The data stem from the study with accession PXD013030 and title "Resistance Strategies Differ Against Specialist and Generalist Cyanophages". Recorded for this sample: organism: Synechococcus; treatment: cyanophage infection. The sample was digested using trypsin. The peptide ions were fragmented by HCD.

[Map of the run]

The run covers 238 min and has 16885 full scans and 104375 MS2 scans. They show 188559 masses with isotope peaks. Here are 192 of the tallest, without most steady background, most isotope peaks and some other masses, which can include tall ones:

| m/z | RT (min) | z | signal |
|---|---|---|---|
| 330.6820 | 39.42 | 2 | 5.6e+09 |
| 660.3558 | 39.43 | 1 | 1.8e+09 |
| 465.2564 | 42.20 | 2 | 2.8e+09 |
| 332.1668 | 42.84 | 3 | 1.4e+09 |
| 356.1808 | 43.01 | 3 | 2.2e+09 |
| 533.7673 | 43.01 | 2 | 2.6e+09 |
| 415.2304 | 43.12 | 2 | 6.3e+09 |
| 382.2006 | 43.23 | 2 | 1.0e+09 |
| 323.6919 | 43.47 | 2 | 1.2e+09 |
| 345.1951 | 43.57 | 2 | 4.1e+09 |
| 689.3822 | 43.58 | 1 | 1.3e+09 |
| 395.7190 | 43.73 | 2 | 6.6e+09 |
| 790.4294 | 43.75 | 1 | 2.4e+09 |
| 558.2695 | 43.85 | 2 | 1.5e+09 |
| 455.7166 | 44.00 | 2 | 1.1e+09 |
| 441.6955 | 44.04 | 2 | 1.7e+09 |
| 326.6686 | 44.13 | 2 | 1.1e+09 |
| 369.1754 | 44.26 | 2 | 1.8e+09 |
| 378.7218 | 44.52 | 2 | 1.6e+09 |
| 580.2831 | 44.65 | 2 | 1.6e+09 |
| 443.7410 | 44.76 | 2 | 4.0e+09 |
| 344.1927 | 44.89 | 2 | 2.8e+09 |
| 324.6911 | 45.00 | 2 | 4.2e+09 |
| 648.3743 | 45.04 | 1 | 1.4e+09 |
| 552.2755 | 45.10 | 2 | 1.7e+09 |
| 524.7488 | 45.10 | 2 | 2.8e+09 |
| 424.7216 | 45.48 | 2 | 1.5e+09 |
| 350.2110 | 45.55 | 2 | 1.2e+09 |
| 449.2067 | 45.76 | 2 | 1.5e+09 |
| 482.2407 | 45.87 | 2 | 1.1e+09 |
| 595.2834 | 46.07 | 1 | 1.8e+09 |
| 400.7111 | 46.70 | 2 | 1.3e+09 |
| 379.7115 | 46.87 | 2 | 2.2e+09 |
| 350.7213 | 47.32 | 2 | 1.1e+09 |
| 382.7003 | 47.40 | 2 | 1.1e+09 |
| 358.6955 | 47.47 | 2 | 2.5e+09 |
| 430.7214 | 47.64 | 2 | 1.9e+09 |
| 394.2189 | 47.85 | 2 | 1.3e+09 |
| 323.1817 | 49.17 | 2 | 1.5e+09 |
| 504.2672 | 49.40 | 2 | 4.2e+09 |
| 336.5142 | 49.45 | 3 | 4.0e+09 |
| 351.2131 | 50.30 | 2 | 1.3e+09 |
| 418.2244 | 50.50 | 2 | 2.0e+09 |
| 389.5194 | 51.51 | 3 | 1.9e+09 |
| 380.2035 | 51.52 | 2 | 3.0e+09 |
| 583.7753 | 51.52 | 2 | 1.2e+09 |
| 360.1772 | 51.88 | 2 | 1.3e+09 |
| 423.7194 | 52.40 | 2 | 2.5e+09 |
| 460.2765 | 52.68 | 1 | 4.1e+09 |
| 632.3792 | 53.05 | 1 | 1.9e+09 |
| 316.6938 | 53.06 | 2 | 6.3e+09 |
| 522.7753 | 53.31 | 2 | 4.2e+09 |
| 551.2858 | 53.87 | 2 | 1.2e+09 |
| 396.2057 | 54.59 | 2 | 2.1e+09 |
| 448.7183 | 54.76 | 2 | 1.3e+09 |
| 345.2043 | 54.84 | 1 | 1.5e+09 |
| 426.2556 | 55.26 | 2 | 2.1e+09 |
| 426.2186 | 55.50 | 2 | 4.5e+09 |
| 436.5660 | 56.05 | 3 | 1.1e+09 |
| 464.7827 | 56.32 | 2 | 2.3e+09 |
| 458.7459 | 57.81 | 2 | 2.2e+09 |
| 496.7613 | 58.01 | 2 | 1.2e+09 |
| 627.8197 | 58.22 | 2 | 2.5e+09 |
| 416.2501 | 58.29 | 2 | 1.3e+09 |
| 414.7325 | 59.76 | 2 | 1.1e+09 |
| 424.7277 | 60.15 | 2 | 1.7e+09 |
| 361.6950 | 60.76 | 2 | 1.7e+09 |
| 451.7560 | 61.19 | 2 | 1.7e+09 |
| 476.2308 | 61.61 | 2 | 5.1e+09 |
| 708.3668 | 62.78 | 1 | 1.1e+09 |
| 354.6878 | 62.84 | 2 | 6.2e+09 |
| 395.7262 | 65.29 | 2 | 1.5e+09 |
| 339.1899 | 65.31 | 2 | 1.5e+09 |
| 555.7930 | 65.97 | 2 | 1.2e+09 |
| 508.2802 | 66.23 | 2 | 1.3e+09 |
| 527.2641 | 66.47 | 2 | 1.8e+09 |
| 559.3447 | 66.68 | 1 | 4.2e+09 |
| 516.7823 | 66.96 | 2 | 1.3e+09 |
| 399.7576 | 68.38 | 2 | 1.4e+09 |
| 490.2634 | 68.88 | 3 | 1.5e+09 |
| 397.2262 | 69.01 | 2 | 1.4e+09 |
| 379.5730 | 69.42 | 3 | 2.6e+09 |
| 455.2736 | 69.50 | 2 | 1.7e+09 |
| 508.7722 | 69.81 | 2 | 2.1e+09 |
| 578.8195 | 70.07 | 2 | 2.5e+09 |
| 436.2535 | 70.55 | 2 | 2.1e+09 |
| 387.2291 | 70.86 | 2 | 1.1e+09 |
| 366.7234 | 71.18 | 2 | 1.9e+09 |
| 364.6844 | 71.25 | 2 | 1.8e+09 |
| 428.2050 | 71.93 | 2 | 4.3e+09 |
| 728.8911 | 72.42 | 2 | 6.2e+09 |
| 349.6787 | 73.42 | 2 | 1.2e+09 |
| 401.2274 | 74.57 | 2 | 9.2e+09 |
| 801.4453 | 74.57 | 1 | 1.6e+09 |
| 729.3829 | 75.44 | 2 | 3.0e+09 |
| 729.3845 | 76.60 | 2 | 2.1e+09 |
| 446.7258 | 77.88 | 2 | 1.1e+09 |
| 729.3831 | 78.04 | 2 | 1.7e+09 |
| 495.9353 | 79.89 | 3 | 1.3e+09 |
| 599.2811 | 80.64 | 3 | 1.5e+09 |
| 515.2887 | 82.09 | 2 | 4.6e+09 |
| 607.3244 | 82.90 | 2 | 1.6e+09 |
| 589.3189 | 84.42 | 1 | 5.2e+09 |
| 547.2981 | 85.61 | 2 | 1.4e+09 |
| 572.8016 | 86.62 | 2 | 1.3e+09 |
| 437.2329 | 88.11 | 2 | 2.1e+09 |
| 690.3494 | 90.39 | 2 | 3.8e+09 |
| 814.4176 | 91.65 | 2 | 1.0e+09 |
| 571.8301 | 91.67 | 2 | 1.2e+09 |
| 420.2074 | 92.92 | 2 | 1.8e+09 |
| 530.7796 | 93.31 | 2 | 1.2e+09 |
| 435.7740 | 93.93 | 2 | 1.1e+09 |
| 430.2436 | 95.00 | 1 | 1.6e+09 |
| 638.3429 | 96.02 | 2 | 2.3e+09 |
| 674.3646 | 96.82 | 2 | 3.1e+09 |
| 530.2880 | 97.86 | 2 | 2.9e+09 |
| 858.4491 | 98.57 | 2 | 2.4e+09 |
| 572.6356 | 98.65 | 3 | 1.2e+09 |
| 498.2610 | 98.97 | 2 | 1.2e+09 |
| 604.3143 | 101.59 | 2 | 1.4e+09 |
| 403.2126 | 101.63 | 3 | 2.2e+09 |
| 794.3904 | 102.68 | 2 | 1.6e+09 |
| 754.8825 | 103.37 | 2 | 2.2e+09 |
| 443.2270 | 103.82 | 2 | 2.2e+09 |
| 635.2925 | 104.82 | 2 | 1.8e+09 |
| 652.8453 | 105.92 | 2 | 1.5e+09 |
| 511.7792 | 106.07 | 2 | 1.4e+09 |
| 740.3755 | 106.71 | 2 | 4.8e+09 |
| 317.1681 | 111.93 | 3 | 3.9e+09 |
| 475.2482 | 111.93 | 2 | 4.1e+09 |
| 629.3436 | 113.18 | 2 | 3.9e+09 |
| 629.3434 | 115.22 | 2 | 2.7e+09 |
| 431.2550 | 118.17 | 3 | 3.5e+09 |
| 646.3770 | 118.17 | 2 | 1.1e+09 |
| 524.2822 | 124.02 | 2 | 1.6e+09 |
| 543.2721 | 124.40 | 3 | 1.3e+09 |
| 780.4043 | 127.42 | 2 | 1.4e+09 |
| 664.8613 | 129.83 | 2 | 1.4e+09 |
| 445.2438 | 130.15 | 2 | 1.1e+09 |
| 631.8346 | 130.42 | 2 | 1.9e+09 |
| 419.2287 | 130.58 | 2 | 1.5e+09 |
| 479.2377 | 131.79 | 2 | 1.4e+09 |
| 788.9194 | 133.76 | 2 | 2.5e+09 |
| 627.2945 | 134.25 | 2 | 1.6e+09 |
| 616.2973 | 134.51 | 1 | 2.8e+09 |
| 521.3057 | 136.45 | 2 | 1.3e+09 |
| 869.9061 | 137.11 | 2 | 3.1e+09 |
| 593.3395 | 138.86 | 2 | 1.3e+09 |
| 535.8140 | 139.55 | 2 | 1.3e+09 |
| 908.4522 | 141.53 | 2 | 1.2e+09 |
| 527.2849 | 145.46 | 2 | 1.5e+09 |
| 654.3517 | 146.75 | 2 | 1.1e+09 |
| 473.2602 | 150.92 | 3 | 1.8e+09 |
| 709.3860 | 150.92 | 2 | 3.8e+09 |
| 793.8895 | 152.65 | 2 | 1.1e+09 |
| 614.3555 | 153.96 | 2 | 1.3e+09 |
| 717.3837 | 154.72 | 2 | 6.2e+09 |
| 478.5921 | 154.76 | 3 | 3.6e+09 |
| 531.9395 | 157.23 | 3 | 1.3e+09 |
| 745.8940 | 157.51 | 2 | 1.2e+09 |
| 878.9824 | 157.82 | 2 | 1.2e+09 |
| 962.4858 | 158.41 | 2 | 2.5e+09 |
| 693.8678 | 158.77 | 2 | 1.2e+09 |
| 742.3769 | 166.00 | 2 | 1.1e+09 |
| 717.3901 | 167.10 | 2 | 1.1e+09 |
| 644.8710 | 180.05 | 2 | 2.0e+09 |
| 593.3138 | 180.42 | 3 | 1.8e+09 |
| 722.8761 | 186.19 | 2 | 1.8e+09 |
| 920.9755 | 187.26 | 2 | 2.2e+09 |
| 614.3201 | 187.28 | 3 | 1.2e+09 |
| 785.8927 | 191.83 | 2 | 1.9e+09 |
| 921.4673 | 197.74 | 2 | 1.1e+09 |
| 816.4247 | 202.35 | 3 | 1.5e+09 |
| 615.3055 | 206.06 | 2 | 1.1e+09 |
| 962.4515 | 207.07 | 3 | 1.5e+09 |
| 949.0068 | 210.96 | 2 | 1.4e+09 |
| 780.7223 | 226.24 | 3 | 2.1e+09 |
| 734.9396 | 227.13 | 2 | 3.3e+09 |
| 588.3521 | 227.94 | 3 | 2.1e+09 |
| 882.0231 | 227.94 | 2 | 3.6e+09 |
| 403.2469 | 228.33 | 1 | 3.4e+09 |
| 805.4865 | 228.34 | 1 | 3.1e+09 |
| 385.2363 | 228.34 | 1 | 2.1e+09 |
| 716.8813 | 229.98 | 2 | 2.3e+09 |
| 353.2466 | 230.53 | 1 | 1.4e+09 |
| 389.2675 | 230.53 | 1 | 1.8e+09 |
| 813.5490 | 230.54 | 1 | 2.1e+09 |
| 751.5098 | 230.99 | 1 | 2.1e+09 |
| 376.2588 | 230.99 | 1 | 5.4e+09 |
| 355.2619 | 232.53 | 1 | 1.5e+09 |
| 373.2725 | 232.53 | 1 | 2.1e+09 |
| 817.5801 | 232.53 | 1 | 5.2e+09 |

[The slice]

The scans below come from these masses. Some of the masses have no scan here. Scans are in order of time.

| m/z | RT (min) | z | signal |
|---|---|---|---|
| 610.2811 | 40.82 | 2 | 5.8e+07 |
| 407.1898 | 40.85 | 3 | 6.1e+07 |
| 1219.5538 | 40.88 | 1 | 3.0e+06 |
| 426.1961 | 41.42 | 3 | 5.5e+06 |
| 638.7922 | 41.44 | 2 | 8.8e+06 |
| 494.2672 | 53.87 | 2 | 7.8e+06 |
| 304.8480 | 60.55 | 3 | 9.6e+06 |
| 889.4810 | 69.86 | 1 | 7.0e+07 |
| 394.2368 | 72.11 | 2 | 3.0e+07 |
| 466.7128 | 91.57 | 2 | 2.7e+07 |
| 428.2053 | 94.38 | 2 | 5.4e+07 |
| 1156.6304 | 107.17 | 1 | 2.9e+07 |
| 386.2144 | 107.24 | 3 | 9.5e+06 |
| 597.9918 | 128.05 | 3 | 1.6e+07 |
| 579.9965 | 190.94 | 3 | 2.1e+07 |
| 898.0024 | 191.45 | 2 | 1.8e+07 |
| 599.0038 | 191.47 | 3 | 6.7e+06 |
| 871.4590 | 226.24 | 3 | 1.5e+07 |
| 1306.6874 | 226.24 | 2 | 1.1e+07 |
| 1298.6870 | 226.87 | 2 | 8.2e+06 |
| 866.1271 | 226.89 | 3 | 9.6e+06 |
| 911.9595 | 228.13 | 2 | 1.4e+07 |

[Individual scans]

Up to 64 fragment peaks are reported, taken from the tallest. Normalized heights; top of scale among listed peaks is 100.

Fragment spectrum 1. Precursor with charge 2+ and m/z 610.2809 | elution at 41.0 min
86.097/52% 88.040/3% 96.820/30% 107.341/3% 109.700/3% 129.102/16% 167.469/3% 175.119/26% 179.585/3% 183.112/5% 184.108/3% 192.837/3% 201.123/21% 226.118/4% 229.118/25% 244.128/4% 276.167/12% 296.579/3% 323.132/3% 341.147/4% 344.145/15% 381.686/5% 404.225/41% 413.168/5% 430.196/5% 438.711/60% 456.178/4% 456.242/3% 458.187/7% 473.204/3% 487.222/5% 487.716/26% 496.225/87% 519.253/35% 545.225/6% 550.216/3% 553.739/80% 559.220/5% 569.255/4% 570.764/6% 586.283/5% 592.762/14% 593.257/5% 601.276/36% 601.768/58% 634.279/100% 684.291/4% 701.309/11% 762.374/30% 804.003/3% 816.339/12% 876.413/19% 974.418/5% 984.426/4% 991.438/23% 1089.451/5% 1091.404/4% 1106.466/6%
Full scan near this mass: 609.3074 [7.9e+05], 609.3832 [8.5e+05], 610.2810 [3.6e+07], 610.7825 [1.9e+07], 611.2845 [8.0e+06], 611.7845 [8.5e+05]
Suggested sequence: LDDNKDDQTR - confident, 99%
Peaks accounted for: 86.10 [imm L/I] | 88.04 [imm D] | 175.12 [y1] | 201.12 [a2] | 229.12 [b2] | 244.13 [internal-KD] | 276.17 [y2] | 344.15 [b3] | 381.69 [y6^2] | 404.23 [y3] | 430.20 [y7-NH3^2] | 438.71 [y7^2] | 458.19 [b4] | 487.22 [y8-H2O^2] | 487.72 [y8-NH3^2] | 496.23 [y8^2] | 519.25 [y4] | 545.23 [y9-NH3^2] | 553.74 [y9^2] | 569.26 [b5-NH3] | 586.28 [b5] | 601.28 [p-H2O^2] | 601.77 [p-NH3^2] | 634.28 [y5] | 701.31 [b6] | 762.37 [y6] | 816.34 [b7] | 876.41 [y7] | 974.42 [y8-NH3] | 991.44 [y8] | 1089.45 [y9-NH3] | 1106.47 [y9]

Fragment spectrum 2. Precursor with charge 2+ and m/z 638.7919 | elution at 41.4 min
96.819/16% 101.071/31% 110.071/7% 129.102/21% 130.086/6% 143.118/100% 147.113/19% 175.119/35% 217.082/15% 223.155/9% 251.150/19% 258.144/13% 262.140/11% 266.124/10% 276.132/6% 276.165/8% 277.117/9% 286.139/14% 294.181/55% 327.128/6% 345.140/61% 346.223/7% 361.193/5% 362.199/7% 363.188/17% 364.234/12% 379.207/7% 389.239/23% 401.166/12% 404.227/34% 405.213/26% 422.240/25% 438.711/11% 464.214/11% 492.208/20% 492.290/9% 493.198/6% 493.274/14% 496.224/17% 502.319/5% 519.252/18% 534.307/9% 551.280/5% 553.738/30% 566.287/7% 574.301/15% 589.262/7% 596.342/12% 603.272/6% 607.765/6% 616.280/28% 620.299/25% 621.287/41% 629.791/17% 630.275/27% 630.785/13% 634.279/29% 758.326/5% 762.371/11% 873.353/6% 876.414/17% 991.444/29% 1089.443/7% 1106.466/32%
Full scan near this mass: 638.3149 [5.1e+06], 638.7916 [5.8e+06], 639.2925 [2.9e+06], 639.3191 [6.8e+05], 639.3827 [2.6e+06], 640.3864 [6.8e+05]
Compared with scan 1, the neutral mass is about 57.02 Da heavier. The peaks in common include that scan's y5, y6, y7, y7^2, y8, y8^2, y9 and y9^2. Shifted by that mass: that scan's b2 to 286.14, b3 to 401.17, b6 to 758.33, b7 to 873.35.
Suggested sequence: (cam)-LDDNKDDQTR - probable, 85%
Peaks accounted for: 101.07 [imm Q] | 143.12 [a1] | 175.12 [y1] | 258.14 [a2] | 276.17 [y2] | 286.14 [b2] | 327.13 [internal-DQT-H2O] | 345.14 [internal-DQT] | 401.17 [b3] | 404.23 [y3] | 438.71 [y7^2] | 492.21 [b8-H2O^2] | 496.22 [y8^2] | 519.25 [y4] | 553.74 [y9^2] | 629.79 [p-H2O^2] | 630.28 [p-NH3^2] | 634.28 [y5] | 758.33 [b6] | 762.37 [y6] | 873.35 [b7] | 876.41 [y7] | 991.44 [y8] | 1089.44 [y9-NH3] | 1106.47 [y9]

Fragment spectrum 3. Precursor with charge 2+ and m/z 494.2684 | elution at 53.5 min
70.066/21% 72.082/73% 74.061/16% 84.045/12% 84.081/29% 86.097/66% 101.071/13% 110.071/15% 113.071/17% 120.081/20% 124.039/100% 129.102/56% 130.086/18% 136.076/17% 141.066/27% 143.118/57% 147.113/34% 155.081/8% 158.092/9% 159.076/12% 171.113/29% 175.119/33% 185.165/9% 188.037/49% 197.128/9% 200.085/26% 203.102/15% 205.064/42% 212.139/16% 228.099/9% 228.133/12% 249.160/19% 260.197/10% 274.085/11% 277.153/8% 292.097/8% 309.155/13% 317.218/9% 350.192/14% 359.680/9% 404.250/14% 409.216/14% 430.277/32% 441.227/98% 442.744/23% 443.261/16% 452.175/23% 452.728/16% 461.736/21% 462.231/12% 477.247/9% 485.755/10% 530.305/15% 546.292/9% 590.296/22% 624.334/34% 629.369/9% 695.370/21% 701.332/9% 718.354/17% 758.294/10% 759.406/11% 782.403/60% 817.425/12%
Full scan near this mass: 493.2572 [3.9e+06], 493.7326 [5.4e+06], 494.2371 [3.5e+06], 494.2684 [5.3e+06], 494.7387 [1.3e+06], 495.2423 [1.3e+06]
Suggested sequence: GLVQM(ox)GPAAK - confident, 99%
Peaks accounted for: 70.07 [imm P] | 72.08 [imm V] | 84.05 [imm Q-NH3] | 84.08 [imm K-NH3] | 86.10 [imm L/I] | 101.07 [imm Q] | 129.10 [y1-H2O] | 130.09 [y1-NH3] | 143.12 [a2] | 147.11 [y1] | 171.11 [b2] | 359.68 [y7^2] | 409.22 [y8^2] | 443.26 [y5] | 485.76 [p-NH3^2] | 590.30 [y6] | 701.33 [y7-NH3] | 718.35 [y7] | 817.43 [y8]
Further peaks fit a co-eluting peptide: GM(ox)SAGYSGIK [z=2] - 205.06 [b2] | 260.20 [y2] | 292.10 [b3] | 317.22 [y3] | 404.25 [y4] | 624.33 [y6] | 695.37 [y7] | 782.40 [y8]

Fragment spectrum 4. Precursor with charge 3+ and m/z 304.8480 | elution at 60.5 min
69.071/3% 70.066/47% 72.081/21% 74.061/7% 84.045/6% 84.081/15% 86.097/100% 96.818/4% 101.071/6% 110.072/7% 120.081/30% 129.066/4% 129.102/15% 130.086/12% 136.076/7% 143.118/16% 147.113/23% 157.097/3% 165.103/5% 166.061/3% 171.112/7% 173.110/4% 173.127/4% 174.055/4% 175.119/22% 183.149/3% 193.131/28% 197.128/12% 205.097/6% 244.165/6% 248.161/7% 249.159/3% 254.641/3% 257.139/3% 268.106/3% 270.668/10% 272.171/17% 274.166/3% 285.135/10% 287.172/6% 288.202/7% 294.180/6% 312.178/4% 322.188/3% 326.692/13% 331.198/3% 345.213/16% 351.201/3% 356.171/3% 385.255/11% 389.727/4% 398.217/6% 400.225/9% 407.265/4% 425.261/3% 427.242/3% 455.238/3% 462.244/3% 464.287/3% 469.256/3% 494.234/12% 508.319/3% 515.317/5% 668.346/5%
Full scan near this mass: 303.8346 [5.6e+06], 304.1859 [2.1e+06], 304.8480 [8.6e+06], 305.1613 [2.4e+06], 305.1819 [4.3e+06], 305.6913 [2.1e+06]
Suggested sequence: LFHAVPTK - confident, 99%
Peaks accounted for: 70.07 [imm P] | 72.08 [imm V] | 74.06 [y1^2] | 84.08 [imm K-NH3] | 86.10 [imm L/I] | 110.07 [imm H] | 120.08 [imm F] | 129.10 [y1-H2O] | 130.09 [y1-NH3] | 143.12 [internal-AV-CO] | 147.11 [y1] | 171.11 [internal-AV] | 173.11 [y3^2] | 197.13 [internal-VP] | 248.16 [y2] | 249.16 [y5-H2O^2] | 257.14 [internal-FH-CO] | 285.14 [internal-FH] | 326.69 [y6^2] | 345.21 [y3] | 356.17 [internal-FHA] | 398.22 [b3] | 400.23 [y7^2] | 455.24 [internal-FHAV] | 469.26 [b4] | 515.32 [y5]

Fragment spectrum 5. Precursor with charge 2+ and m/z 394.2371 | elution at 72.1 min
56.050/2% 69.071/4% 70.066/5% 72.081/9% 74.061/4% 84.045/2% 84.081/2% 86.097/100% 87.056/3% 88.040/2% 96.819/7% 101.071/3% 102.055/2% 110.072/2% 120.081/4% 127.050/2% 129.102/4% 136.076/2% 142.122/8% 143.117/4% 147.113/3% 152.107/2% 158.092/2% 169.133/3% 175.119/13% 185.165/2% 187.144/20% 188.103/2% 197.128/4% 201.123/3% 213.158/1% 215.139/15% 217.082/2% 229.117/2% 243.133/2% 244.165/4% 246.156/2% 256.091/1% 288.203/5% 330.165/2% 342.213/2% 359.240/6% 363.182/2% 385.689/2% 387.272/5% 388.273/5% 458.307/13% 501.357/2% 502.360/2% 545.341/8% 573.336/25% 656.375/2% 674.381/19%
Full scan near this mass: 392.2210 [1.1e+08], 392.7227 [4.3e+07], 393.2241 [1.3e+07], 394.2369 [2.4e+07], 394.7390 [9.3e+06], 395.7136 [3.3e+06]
Suggested sequence: ITDVIAR - confident, 99%
Peaks accounted for: 72.08 [imm V] | 74.06 [imm T] | 86.10 [imm L/I] | 88.04 [imm D] | 158.09 [y1-NH3] | 175.12 [y1] | 185.17 [internal-VI-CO] | 187.14 [a2] | 197.13 [b2-H2O] | 213.16 [internal-VI] | 215.14 [b2] | 217.08 [internal-TD] | 246.16 [y2] | 330.17 [b3] | 342.21 [y3-NH3] | 359.24 [y3] | 458.31 [y4] | 573.34 [y5] | 656.38 [y6-H2O] | 674.38 [y6]

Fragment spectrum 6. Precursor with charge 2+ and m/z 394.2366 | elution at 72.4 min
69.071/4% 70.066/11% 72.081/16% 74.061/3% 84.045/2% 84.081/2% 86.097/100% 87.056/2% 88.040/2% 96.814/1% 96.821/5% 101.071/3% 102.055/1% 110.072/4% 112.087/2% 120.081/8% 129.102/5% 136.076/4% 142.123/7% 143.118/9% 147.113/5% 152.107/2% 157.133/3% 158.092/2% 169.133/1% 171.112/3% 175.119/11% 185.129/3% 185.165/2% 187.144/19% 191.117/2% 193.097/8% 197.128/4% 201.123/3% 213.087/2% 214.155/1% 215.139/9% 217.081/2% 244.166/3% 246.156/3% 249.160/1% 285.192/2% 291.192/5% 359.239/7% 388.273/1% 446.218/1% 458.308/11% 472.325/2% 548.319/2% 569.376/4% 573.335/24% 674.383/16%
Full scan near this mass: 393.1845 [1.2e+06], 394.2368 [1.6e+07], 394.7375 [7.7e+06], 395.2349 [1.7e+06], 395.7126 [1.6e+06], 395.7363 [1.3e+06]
Same precursor as scan 5 and at about the same time. Recurring here: that scan's b2, y1, y2, y3, y4, y5 and y6.
Suggested sequence: ITDVIAR - confident, 99%
Peaks accounted for: 72.08 [imm V] | 74.06 [imm T] | 86.10 [imm L/I] | 88.04 [imm D] | 112.09 [imm R-NH3] | 157.13 [internal-IA-CO] | 158.09 [y1-NH3] | 175.12 [y1] | 185.13 [internal-IA] | 187.14 [a2] | 197.13 [b2-H2O] | 215.14 [b2] | 217.08 [internal-TD] | 246.16 [y2] | 359.24 [y3] | 458.31 [y4] | 573.34 [y5] | 674.38 [y6]

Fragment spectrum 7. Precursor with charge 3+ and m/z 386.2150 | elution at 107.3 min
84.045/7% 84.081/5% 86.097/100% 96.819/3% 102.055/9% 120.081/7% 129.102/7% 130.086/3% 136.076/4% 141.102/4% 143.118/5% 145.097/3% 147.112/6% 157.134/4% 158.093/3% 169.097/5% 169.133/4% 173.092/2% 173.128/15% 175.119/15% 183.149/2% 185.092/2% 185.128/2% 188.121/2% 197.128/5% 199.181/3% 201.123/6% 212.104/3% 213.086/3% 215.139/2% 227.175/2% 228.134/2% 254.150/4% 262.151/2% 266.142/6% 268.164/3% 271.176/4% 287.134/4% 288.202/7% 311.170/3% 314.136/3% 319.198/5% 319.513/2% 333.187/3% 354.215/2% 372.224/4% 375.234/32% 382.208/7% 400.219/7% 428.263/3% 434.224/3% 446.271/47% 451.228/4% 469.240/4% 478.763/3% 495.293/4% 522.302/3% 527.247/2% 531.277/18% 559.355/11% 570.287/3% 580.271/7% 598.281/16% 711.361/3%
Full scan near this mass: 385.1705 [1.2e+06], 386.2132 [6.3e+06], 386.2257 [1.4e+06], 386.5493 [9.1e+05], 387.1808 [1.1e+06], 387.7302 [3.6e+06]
Suggested sequence: APVGGSELASLR - confident, 99%
Peaks accounted for: 84.05 [imm E-H2O] | 86.10 [imm L/I] | 102.06 [imm E] | 141.10 [a2] | 157.13 [internal-LA-CO] | 158.09 [y1-NH3] | 169.10 [b2] | 169.13 [internal-PV-CO] | 173.13 [internal-SL-CO] | 175.12 [y1] | 185.13 [internal-LA] | 188.12 [y3^2] | 197.13 [internal-PV] | 201.12 [internal-SL] | 254.15 [internal-PVG] | 268.16 [b3] | 271.18 [y2-NH3] | 288.20 [y2] | 311.17 [internal-PVGG] | 354.22 [a5] | 375.23 [y3] | 382.21 [b5] | 428.26 [y4-H2O] | 446.27 [y4] | 451.23 [b6-H2O] | 469.24 [b6] | 527.25 [internal-PVGGSE] | 559.36 [y5] | 570.29 [a7] | 580.27 [b7-H2O] | 598.28 [b7] | 711.36 [b8]

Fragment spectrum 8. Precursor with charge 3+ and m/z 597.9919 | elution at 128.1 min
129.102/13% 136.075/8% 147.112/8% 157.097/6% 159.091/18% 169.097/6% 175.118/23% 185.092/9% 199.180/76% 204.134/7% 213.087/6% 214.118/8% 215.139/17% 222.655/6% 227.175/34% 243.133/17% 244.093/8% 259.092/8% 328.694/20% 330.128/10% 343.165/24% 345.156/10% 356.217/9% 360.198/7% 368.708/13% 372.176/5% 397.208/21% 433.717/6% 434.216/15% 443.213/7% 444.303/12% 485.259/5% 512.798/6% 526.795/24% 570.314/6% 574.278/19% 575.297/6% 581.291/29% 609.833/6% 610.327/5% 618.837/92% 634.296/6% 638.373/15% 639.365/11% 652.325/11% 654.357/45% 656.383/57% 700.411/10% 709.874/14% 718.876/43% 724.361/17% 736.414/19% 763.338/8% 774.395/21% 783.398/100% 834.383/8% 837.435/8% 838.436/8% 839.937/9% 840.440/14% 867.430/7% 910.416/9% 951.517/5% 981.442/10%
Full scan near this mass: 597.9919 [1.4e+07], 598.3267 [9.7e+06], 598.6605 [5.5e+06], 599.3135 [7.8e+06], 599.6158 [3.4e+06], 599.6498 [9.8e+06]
Suggested sequence: LLEEAPSPALDPDLRR - confident, 99%
Peaks accounted for: 157.10 [internal-PS-CO] | 169.10 [internal-AP] | 175.12 [y1] | 185.09 [internal-PS] | 199.18 [a2] | 213.09 [internal-DP] | 215.14 [internal-LE-CO] | 222.66 [y3^2] | 227.18 [b2] | 243.13 [internal-LE] | 259.09 [internal-EE] | 328.69 [y5^2] | 330.13 [internal-EEA] | 356.22 [b3] | 372.18 [internal-LEE] | 397.21 [internal-PALD] | 443.21 [internal-LEEA] | 444.30 [y3] | 485.26 [b4] | 526.80 [y9^2] | 570.31 [y10^2] | 581.29 [internal-PSPALD] | 609.83 [y11-H2O^2] | 610.33 [y11-NH3^2] | 618.84 [y11^2] | 638.37 [y5-H2O] | 654.36 [y12^2] | 656.38 [y5] | 709.87 [y13-H2O^2] | 718.88 [y13^2] | 774.40 [y14-H2O^2] | 783.40 [y14^2] | 837.44 [b8] | 838.44 [b8+i] | 839.94 [y15^2] | 840.44 [y15^2+i]

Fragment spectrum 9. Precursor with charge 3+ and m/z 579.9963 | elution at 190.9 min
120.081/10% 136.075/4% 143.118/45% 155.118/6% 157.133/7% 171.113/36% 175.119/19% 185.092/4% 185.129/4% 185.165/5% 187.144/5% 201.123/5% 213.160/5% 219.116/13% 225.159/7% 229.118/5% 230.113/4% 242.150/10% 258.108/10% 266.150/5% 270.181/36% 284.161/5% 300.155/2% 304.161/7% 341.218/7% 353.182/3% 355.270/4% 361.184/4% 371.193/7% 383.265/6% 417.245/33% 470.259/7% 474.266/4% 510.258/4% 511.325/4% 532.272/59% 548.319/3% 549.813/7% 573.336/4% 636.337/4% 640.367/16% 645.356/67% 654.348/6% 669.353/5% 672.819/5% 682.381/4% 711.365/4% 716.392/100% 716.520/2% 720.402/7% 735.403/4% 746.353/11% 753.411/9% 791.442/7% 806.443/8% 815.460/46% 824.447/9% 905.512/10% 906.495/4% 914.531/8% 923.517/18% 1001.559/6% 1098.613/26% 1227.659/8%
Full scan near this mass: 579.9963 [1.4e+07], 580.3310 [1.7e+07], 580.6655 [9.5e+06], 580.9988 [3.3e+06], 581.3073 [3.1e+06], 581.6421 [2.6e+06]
Suggested sequence: GIVLQEPSVVALDLER - confident, 99%
Peaks accounted for: 143.12 [a2] | 157.13 [internal-AL-CO] | 171.11 [b2] | 175.12 [y1] | 185.09 [internal-PS] | 185.13 [internal-AL] | 185.17 [internal-IV-CO] | 201.12 [internal-LD-CO] | 213.16 [internal-IV] | 229.12 [internal-LD] | 230.11 [internal-QE-CO] | 242.15 [internal-LQ] | 258.11 [internal-QE] | 266.15 [internal-PSV-H2O] | 270.18 [b3] | 284.16 [internal-PSV] | 300.16 [internal-ALD] | 304.16 [y2] | 341.22 [internal-VLQ] | 353.18 [internal-LQE-H2O] | 355.27 [a4] | 371.19 [internal-LQE] | 383.27 [b4] | 417.25 [y3] | 470.26 [internal-VLQE] | 511.33 [b5] | 532.27 [y4] | 549.81 [y10^2] | 640.37 [b6] | 645.36 [y5] | 669.35 [y12-H2O^2] | 716.39 [y6] | 806.44 [b8-H2O] | 815.46 [y7] | 824.45 [b8] | 905.51 [b9-H2O] | 906.50 [b9-NH3] | 914.53 [y8] | 923.52 [b9] | 1001.56 [y9] | 1098.61 [y10] | 1227.66 [y11]

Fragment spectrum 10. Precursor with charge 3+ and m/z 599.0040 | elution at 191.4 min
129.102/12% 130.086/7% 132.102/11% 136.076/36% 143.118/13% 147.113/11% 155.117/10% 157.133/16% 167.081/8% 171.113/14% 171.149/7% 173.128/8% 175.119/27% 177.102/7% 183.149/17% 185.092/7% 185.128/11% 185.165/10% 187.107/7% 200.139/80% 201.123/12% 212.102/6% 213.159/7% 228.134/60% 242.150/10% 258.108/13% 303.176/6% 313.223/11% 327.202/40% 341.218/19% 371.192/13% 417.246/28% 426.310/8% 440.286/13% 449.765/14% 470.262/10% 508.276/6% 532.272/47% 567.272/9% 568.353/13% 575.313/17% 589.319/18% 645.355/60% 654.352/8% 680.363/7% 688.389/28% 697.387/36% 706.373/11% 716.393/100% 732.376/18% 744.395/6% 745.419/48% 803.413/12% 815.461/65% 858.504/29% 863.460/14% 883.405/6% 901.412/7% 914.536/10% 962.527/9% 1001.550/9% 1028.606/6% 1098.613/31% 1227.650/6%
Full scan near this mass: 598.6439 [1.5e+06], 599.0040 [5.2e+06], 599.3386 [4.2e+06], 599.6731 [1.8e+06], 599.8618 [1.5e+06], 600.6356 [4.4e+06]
Against scan 9, this peptide measures about 57.02 Da heavier. Recurring here: scan 9's y3, y4, y5, y6, y7, y8, y10 and y11. Shifted by that mass: that scan's b2 to 228.13, b3 to 327.20, b4 to 440.29, b6 to 697.39.
Suggested sequence: (cam)-GIVLQEPSVVALDLER - likely, 70%
Peaks accounted for: 143.12 [internal-VA-CO] | 157.13 [internal-AL-CO] | 167.08 [internal-PS-H2O] | 171.11 [internal-VA] | 175.12 [y1] | 185.09 [internal-PS] | 185.13 [internal-AL] | 185.17 [internal-IV-CO] | 187.11 [internal-SV] | 200.14 [a2] | 213.16 [internal-IV] | 228.13 [b2] | 242.15 [internal-LQ] | 258.11 [internal-QE] | 327.20 [b3] | 341.22 [internal-VLQ] | 371.19 [internal-LQE] | 417.25 [y3] | 440.29 [b4] | 470.26 [internal-VLQE] | 532.27 [y4] | 645.36 [y5] | 680.36 [b6-NH3] | 697.39 [b6] | 716.39 [y6] | 815.46 [y7] | 863.46 [b8-H2O] | 914.54 [y8] | 962.53 [b9-H2O] | 1098.61 [y10] | 1227.65 [y11]

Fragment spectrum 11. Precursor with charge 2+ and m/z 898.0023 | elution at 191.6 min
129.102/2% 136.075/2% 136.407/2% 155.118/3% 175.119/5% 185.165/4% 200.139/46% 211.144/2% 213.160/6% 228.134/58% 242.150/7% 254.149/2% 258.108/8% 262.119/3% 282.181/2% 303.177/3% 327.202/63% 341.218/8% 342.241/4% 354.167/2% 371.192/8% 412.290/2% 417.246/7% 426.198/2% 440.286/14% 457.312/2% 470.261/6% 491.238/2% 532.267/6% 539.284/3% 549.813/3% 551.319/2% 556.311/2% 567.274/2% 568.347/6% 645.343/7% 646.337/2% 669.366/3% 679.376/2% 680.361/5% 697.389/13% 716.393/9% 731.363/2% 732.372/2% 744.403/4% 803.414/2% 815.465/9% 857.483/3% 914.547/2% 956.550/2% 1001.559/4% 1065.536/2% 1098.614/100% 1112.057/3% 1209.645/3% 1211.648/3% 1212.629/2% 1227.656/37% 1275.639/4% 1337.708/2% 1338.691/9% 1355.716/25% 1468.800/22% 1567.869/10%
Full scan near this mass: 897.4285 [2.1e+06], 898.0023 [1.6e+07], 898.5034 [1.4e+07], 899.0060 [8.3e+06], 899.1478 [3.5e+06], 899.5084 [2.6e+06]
Relative to scan 9, the neutral mass is about 57.02 Da heavier. Recurring here: scan 9's y3, y4, y6, y7, y9, y10, y10^2 and y11. Shifted by that mass: scan 9's b2 to 228.13, b3 to 327.20, b4 to 440.29, b5 to 568.35, b6 to 697.39.
Suggested sequence: (cam)-GIVLQEPSVVALDLER - likely, 65%
Peaks accounted for: 175.12 [y1] | 185.17 [internal-IV-CO] | 200.14 [a2] | 213.16 [internal-IV] | 228.13 [b2] | 242.15 [internal-LQ] | 258.11 [internal-QE] | 327.20 [b3] | 341.22 [internal-VLQ] | 371.19 [internal-LQE] | 412.29 [a4] | 417.25 [y3] | 440.29 [b4] | 470.26 [internal-VLQE] | 532.27 [y4] | 549.81 [y10^2] | 551.32 [b5-NH3] | 568.35 [b5] | 679.38 [b6-H2O] | 680.36 [b6-NH3] | 697.39 [b6] | 716.39 [y6] | 815.47 [y7] | 1001.56 [y9] | 1098.61 [y10] | 1209.65 [y11-H2O] | 1227.66 [y11] | 1337.71 [y12-H2O] | 1338.69 [y12-NH3] | 1355.72 [y12] | 1468.80 [y13] | 1567.87 [y14]

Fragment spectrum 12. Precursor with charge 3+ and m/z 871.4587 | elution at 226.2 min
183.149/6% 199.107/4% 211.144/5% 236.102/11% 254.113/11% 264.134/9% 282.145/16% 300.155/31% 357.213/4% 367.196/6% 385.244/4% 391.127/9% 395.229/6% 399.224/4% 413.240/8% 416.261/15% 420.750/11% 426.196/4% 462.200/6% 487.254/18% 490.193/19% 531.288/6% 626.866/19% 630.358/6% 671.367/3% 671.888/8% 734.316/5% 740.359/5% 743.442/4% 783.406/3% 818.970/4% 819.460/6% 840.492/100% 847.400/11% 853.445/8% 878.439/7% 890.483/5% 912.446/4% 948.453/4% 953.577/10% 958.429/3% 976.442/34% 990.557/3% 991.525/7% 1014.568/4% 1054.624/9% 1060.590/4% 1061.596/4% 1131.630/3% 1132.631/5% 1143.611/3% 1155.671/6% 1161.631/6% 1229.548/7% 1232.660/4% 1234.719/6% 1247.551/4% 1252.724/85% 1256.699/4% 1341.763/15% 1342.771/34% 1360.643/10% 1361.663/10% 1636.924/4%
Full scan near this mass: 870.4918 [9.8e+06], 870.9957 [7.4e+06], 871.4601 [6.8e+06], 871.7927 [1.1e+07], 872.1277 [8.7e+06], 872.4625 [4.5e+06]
Suggested sequence: VDM(ox)GAPFLEPSSIPTTLPLVDGLAR - confident, 99%
Peaks accounted for: 183.15 [internal-IP-CO] | 199.11 [internal-PT] | 211.14 [internal-IP] | 282.15 [internal-PTT-H2O] | 300.16 [internal-PTT] | 391.13 [internal-DM(ox)GA] | 399.22 [internal-SIPT] | 413.24 [internal-IPTT] | 416.26 [y4] | 420.75 [y8^2] | 426.20 [b5-CH4SO] | 462.20 [a5] | 487.25 [internal-PFLE] | 490.19 [b5] | 531.29 [y5] | 626.87 [y12^2] | 630.36 [y6] | 734.32 [b7] | 743.44 [y7] | 783.41 [b8-CH4SO] | 818.97 [y16^2] | 840.49 [y8] | 847.40 [b8] | 912.45 [b9-CH4SO] | 948.45 [a9] | 953.58 [y9] | 958.43 [b9-H2O] | 976.44 [b9] | 1054.62 [y10] | 1155.67 [y11] | 1229.55 [b12-H2O] | 1234.72 [y12-H2O] | 1247.55 [b12] | 1252.72 [y12] | 1360.64 [b13] | 1636.92 [y16]

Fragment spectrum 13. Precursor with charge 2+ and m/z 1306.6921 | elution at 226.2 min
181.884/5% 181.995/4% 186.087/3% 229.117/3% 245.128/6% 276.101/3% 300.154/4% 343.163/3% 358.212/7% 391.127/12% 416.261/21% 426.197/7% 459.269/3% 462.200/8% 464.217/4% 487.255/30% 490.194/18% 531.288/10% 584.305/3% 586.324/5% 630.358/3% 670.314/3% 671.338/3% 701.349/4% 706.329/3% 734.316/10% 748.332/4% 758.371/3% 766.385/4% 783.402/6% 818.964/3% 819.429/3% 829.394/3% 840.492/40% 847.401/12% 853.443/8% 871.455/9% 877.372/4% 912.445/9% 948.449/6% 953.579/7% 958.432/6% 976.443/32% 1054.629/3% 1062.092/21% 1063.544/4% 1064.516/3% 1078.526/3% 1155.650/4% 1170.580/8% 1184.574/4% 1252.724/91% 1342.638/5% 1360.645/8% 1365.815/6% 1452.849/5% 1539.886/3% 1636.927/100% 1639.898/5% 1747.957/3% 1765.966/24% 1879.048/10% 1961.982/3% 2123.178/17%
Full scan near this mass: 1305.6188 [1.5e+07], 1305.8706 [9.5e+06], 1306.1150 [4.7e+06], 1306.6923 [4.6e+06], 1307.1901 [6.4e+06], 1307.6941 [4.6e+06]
The same neutral mass as scan 12, in a different charge state and at about the same time. Recurring here: that scan's y5, y6, y8, y9, y10, y12, y16 and y16^2.
Suggested sequence: VDM(ox)GAPFLEPSSIPTTLPLVDGLAR - probable, 90%
Peaks accounted for: 245.13 [internal-PF] | 276.10 [internal-M(ox)GA] | 300.15 [internal-PTT] | 358.21 [internal-PFL] | 391.13 [internal-DM(ox)GA] | 416.26 [y4] | 426.20 [b5-CH4SO] | 462.20 [a5] | 487.26 [internal-PFLE] | 490.19 [b5] | 531.29 [y5] | 584.31 [internal-PFLEP] | 630.36 [y6] | 670.31 [b7-CH4SO] | 671.34 [internal-PFLEPS] | 734.32 [b7] | 783.40 [b8-CH4SO] | 818.96 [y16^2] | 829.39 [b8-H2O] | 840.49 [y8] | 847.40 [b8] | 912.45 [b9-CH4SO] | 948.45 [a9] | 953.58 [y9] | 958.43 [b9-H2O] | 976.44 [b9] | 1054.63 [y10] | 1062.09 [y20^2] | 1252.72 [y12] | 1342.64 [b13-H2O] | 1360.65 [b13] | 1365.82 [y13] | 1452.85 [y14] | 1539.89 [y15] | 1636.93 [y16] | 1747.96 [y17-H2O] | 1765.97 [y17] | 1879.05 [y18] | 2123.18 [y20]

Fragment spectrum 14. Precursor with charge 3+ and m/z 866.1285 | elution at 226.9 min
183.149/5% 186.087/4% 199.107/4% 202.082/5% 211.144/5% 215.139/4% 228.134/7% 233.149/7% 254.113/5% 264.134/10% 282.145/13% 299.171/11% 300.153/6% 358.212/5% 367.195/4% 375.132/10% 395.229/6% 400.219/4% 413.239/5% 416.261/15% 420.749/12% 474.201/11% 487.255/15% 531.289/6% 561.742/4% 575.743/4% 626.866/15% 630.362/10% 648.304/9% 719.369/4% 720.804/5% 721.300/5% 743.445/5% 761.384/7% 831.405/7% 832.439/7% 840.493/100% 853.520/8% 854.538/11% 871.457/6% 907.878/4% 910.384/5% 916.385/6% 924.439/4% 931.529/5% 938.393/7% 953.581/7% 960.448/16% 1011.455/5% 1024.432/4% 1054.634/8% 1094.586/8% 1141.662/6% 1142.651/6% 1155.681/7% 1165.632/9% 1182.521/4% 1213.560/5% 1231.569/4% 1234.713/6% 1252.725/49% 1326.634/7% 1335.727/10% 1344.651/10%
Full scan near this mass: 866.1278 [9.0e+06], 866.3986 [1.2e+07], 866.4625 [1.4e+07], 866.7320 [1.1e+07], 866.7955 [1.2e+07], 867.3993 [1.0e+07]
Relative to scan 12, this peptide measures about 15.99 Da lighter. Shared peaks include scan 12's y7, y8, y8^2, y9, y10, y11, y12 and y12^2. Shifted by that mass: scan 12's b5 to 474.20, b8 to 831.41, b9 to 960.45, b12 to 1231.57, b13 to 1344.65.
Suggested sequence: VDMGAPFLEPSSIPTTLPLVDGLAR - confident, 99%
Peaks accounted for: 183.15 [internal-IP-CO] | 199.11 [internal-PT] | 211.14 [internal-IP] | 215.14 [internal-TL] | 282.15 [internal-PTT-H2O] | 300.15 [internal-PTT] | 358.21 [internal-PFL] | 375.13 [internal-DMGA] | 413.24 [internal-IPTT] | 416.26 [y4] | 420.75 [y8^2] | 474.20 [b5] | 487.26 [internal-PFLE] | 531.29 [y5] | 626.87 [y12^2] | 630.36 [y6] | 743.45 [y7] | 831.41 [b8] | 840.49 [y8] | 953.58 [y9] | 960.45 [b9] | 1054.63 [y10] | 1155.68 [y11] | 1213.56 [b12-H2O] | 1231.57 [b12] | 1234.71 [y12-H2O] | 1252.73 [y12] | 1326.63 [b13-H2O] | 1344.65 [b13]

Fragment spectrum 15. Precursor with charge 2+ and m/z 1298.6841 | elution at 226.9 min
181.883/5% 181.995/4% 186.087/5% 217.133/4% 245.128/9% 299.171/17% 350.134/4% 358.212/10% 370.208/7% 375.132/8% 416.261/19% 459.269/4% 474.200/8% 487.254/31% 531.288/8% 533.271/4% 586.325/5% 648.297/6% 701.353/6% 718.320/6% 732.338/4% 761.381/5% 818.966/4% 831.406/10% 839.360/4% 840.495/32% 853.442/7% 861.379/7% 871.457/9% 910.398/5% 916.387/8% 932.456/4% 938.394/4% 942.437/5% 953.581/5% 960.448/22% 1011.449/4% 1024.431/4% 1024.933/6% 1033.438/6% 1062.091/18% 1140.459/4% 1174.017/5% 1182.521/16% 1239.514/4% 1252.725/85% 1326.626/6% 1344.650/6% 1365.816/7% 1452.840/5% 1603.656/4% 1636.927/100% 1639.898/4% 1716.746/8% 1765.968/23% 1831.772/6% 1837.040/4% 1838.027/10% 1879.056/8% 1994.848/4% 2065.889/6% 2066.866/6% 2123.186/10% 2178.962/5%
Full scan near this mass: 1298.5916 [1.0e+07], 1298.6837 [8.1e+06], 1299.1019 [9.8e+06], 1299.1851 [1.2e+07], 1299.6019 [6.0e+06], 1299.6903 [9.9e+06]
Same neutral mass as scan 14, at another charge and at about the same time. Shared peaks include that scan's b8, b9, b13, y4, y5, y8, y9 and y12.
Suggested sequence: VDMGAPFLEPSSIPTTLPLVDGLAR - probable, 90%
Peaks accounted for: 217.13 [internal-PF-CO] | 245.13 [internal-PF] | 358.21 [internal-PFL] | 375.13 [internal-DMGA] | 416.26 [y4] | 474.20 [b5] | 487.25 [internal-PFLE] | 531.29 [y5] | 718.32 [b7] | 818.97 [y16^2] | 831.41 [b8] | 840.50 [y8] | 932.46 [a9] | 942.44 [b9-H2O] | 953.58 [y9] | 960.45 [b9] | 1062.09 [y20^2] | 1252.73 [y12] | 1344.65 [b13] | 1365.82 [y13] | 1452.84 [y14] | 1636.93 [y16] | 1765.97 [y17] | 1879.06 [y18] | 2123.19 [y20]

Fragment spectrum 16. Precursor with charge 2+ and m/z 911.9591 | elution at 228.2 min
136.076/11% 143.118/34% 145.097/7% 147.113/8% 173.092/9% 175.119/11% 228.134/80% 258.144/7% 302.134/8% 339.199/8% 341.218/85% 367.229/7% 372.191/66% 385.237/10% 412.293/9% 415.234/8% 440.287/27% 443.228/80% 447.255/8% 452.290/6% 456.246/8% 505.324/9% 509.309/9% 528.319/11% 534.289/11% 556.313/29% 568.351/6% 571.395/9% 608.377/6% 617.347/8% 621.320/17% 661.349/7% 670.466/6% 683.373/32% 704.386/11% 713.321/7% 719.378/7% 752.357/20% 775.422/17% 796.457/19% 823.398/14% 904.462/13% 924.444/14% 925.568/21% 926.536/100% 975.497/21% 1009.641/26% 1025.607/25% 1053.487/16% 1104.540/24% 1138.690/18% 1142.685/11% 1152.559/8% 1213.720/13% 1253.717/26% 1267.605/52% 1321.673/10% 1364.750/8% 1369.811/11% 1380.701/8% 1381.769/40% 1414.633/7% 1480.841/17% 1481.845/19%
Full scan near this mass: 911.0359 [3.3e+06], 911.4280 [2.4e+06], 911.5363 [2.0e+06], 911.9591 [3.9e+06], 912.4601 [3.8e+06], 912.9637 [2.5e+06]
Suggested sequence: (pyro)-QLFAIYEAEASDLIEK - confident, 99%
Peaks accounted for: 136.08 [imm Y] | 147.11 [y1] | 258.14 [y2-H2O] | 372.19 [b3] | 415.23 [a4] | 443.23 [b4] | 528.32 [a5] | 556.31 [b5] | 617.35 [y5] | 704.39 [y6] | 719.38 [b6] | 775.42 [y7] | 904.46 [y8] | 975.50 [y9] | 1104.54 [y10] | 1267.61 [y11]
Further peaks fit a co-eluting peptide: AGNFGPSVWDEGLTFVETAMSSGGSVK [z=3] - 447.26 [y5] | 534.29 [y6] | 621.32 [y7] | 752.36 [y8] | 823.40 [y9] | 924.44 [y10] | 1053.49 [y11] | 1152.56 [y12]

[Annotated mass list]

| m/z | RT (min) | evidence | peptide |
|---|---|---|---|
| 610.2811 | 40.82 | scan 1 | LDDNKDDQTR |
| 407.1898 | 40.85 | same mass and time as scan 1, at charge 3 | LDDNKDDQTR |
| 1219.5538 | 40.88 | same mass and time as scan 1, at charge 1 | LDDNKDDQTR |
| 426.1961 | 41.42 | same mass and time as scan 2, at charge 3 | (cam)-LDDNKDDQTR |
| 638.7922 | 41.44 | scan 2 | (cam)-LDDNKDDQTR |
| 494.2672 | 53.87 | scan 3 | GLVQM(ox)GPAAK |
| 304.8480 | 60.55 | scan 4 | LFHAVPTK |
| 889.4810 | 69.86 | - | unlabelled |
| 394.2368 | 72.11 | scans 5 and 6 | ITDVIAR |
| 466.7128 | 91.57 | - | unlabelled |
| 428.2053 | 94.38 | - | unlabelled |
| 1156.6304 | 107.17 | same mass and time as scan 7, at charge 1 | APVGGSELASLR |
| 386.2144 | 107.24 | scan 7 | APVGGSELASLR |
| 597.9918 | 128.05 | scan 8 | LLEEAPSPALDPDLRR |
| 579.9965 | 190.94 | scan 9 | GIVLQEPSVVALDLER |
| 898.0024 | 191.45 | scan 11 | (cam)-GIVLQEPSVVALDLER (uncertain) |
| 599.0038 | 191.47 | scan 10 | (cam)-GIVLQEPSVVALDLER (uncertain) |
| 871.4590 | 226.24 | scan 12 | VDM(ox)GAPFLEPSSIPTTLPLVDGLAR |
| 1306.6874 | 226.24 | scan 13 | VDM(ox)GAPFLEPSSIPTTLPLVDGLAR |
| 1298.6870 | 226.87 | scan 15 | VDMGAPFLEPSSIPTTLPLVDGLAR |
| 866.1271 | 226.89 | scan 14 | VDMGAPFLEPSSIPTTLPLVDGLAR |
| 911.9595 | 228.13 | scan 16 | (pyro)-QLFAIYEAEASDLIEK |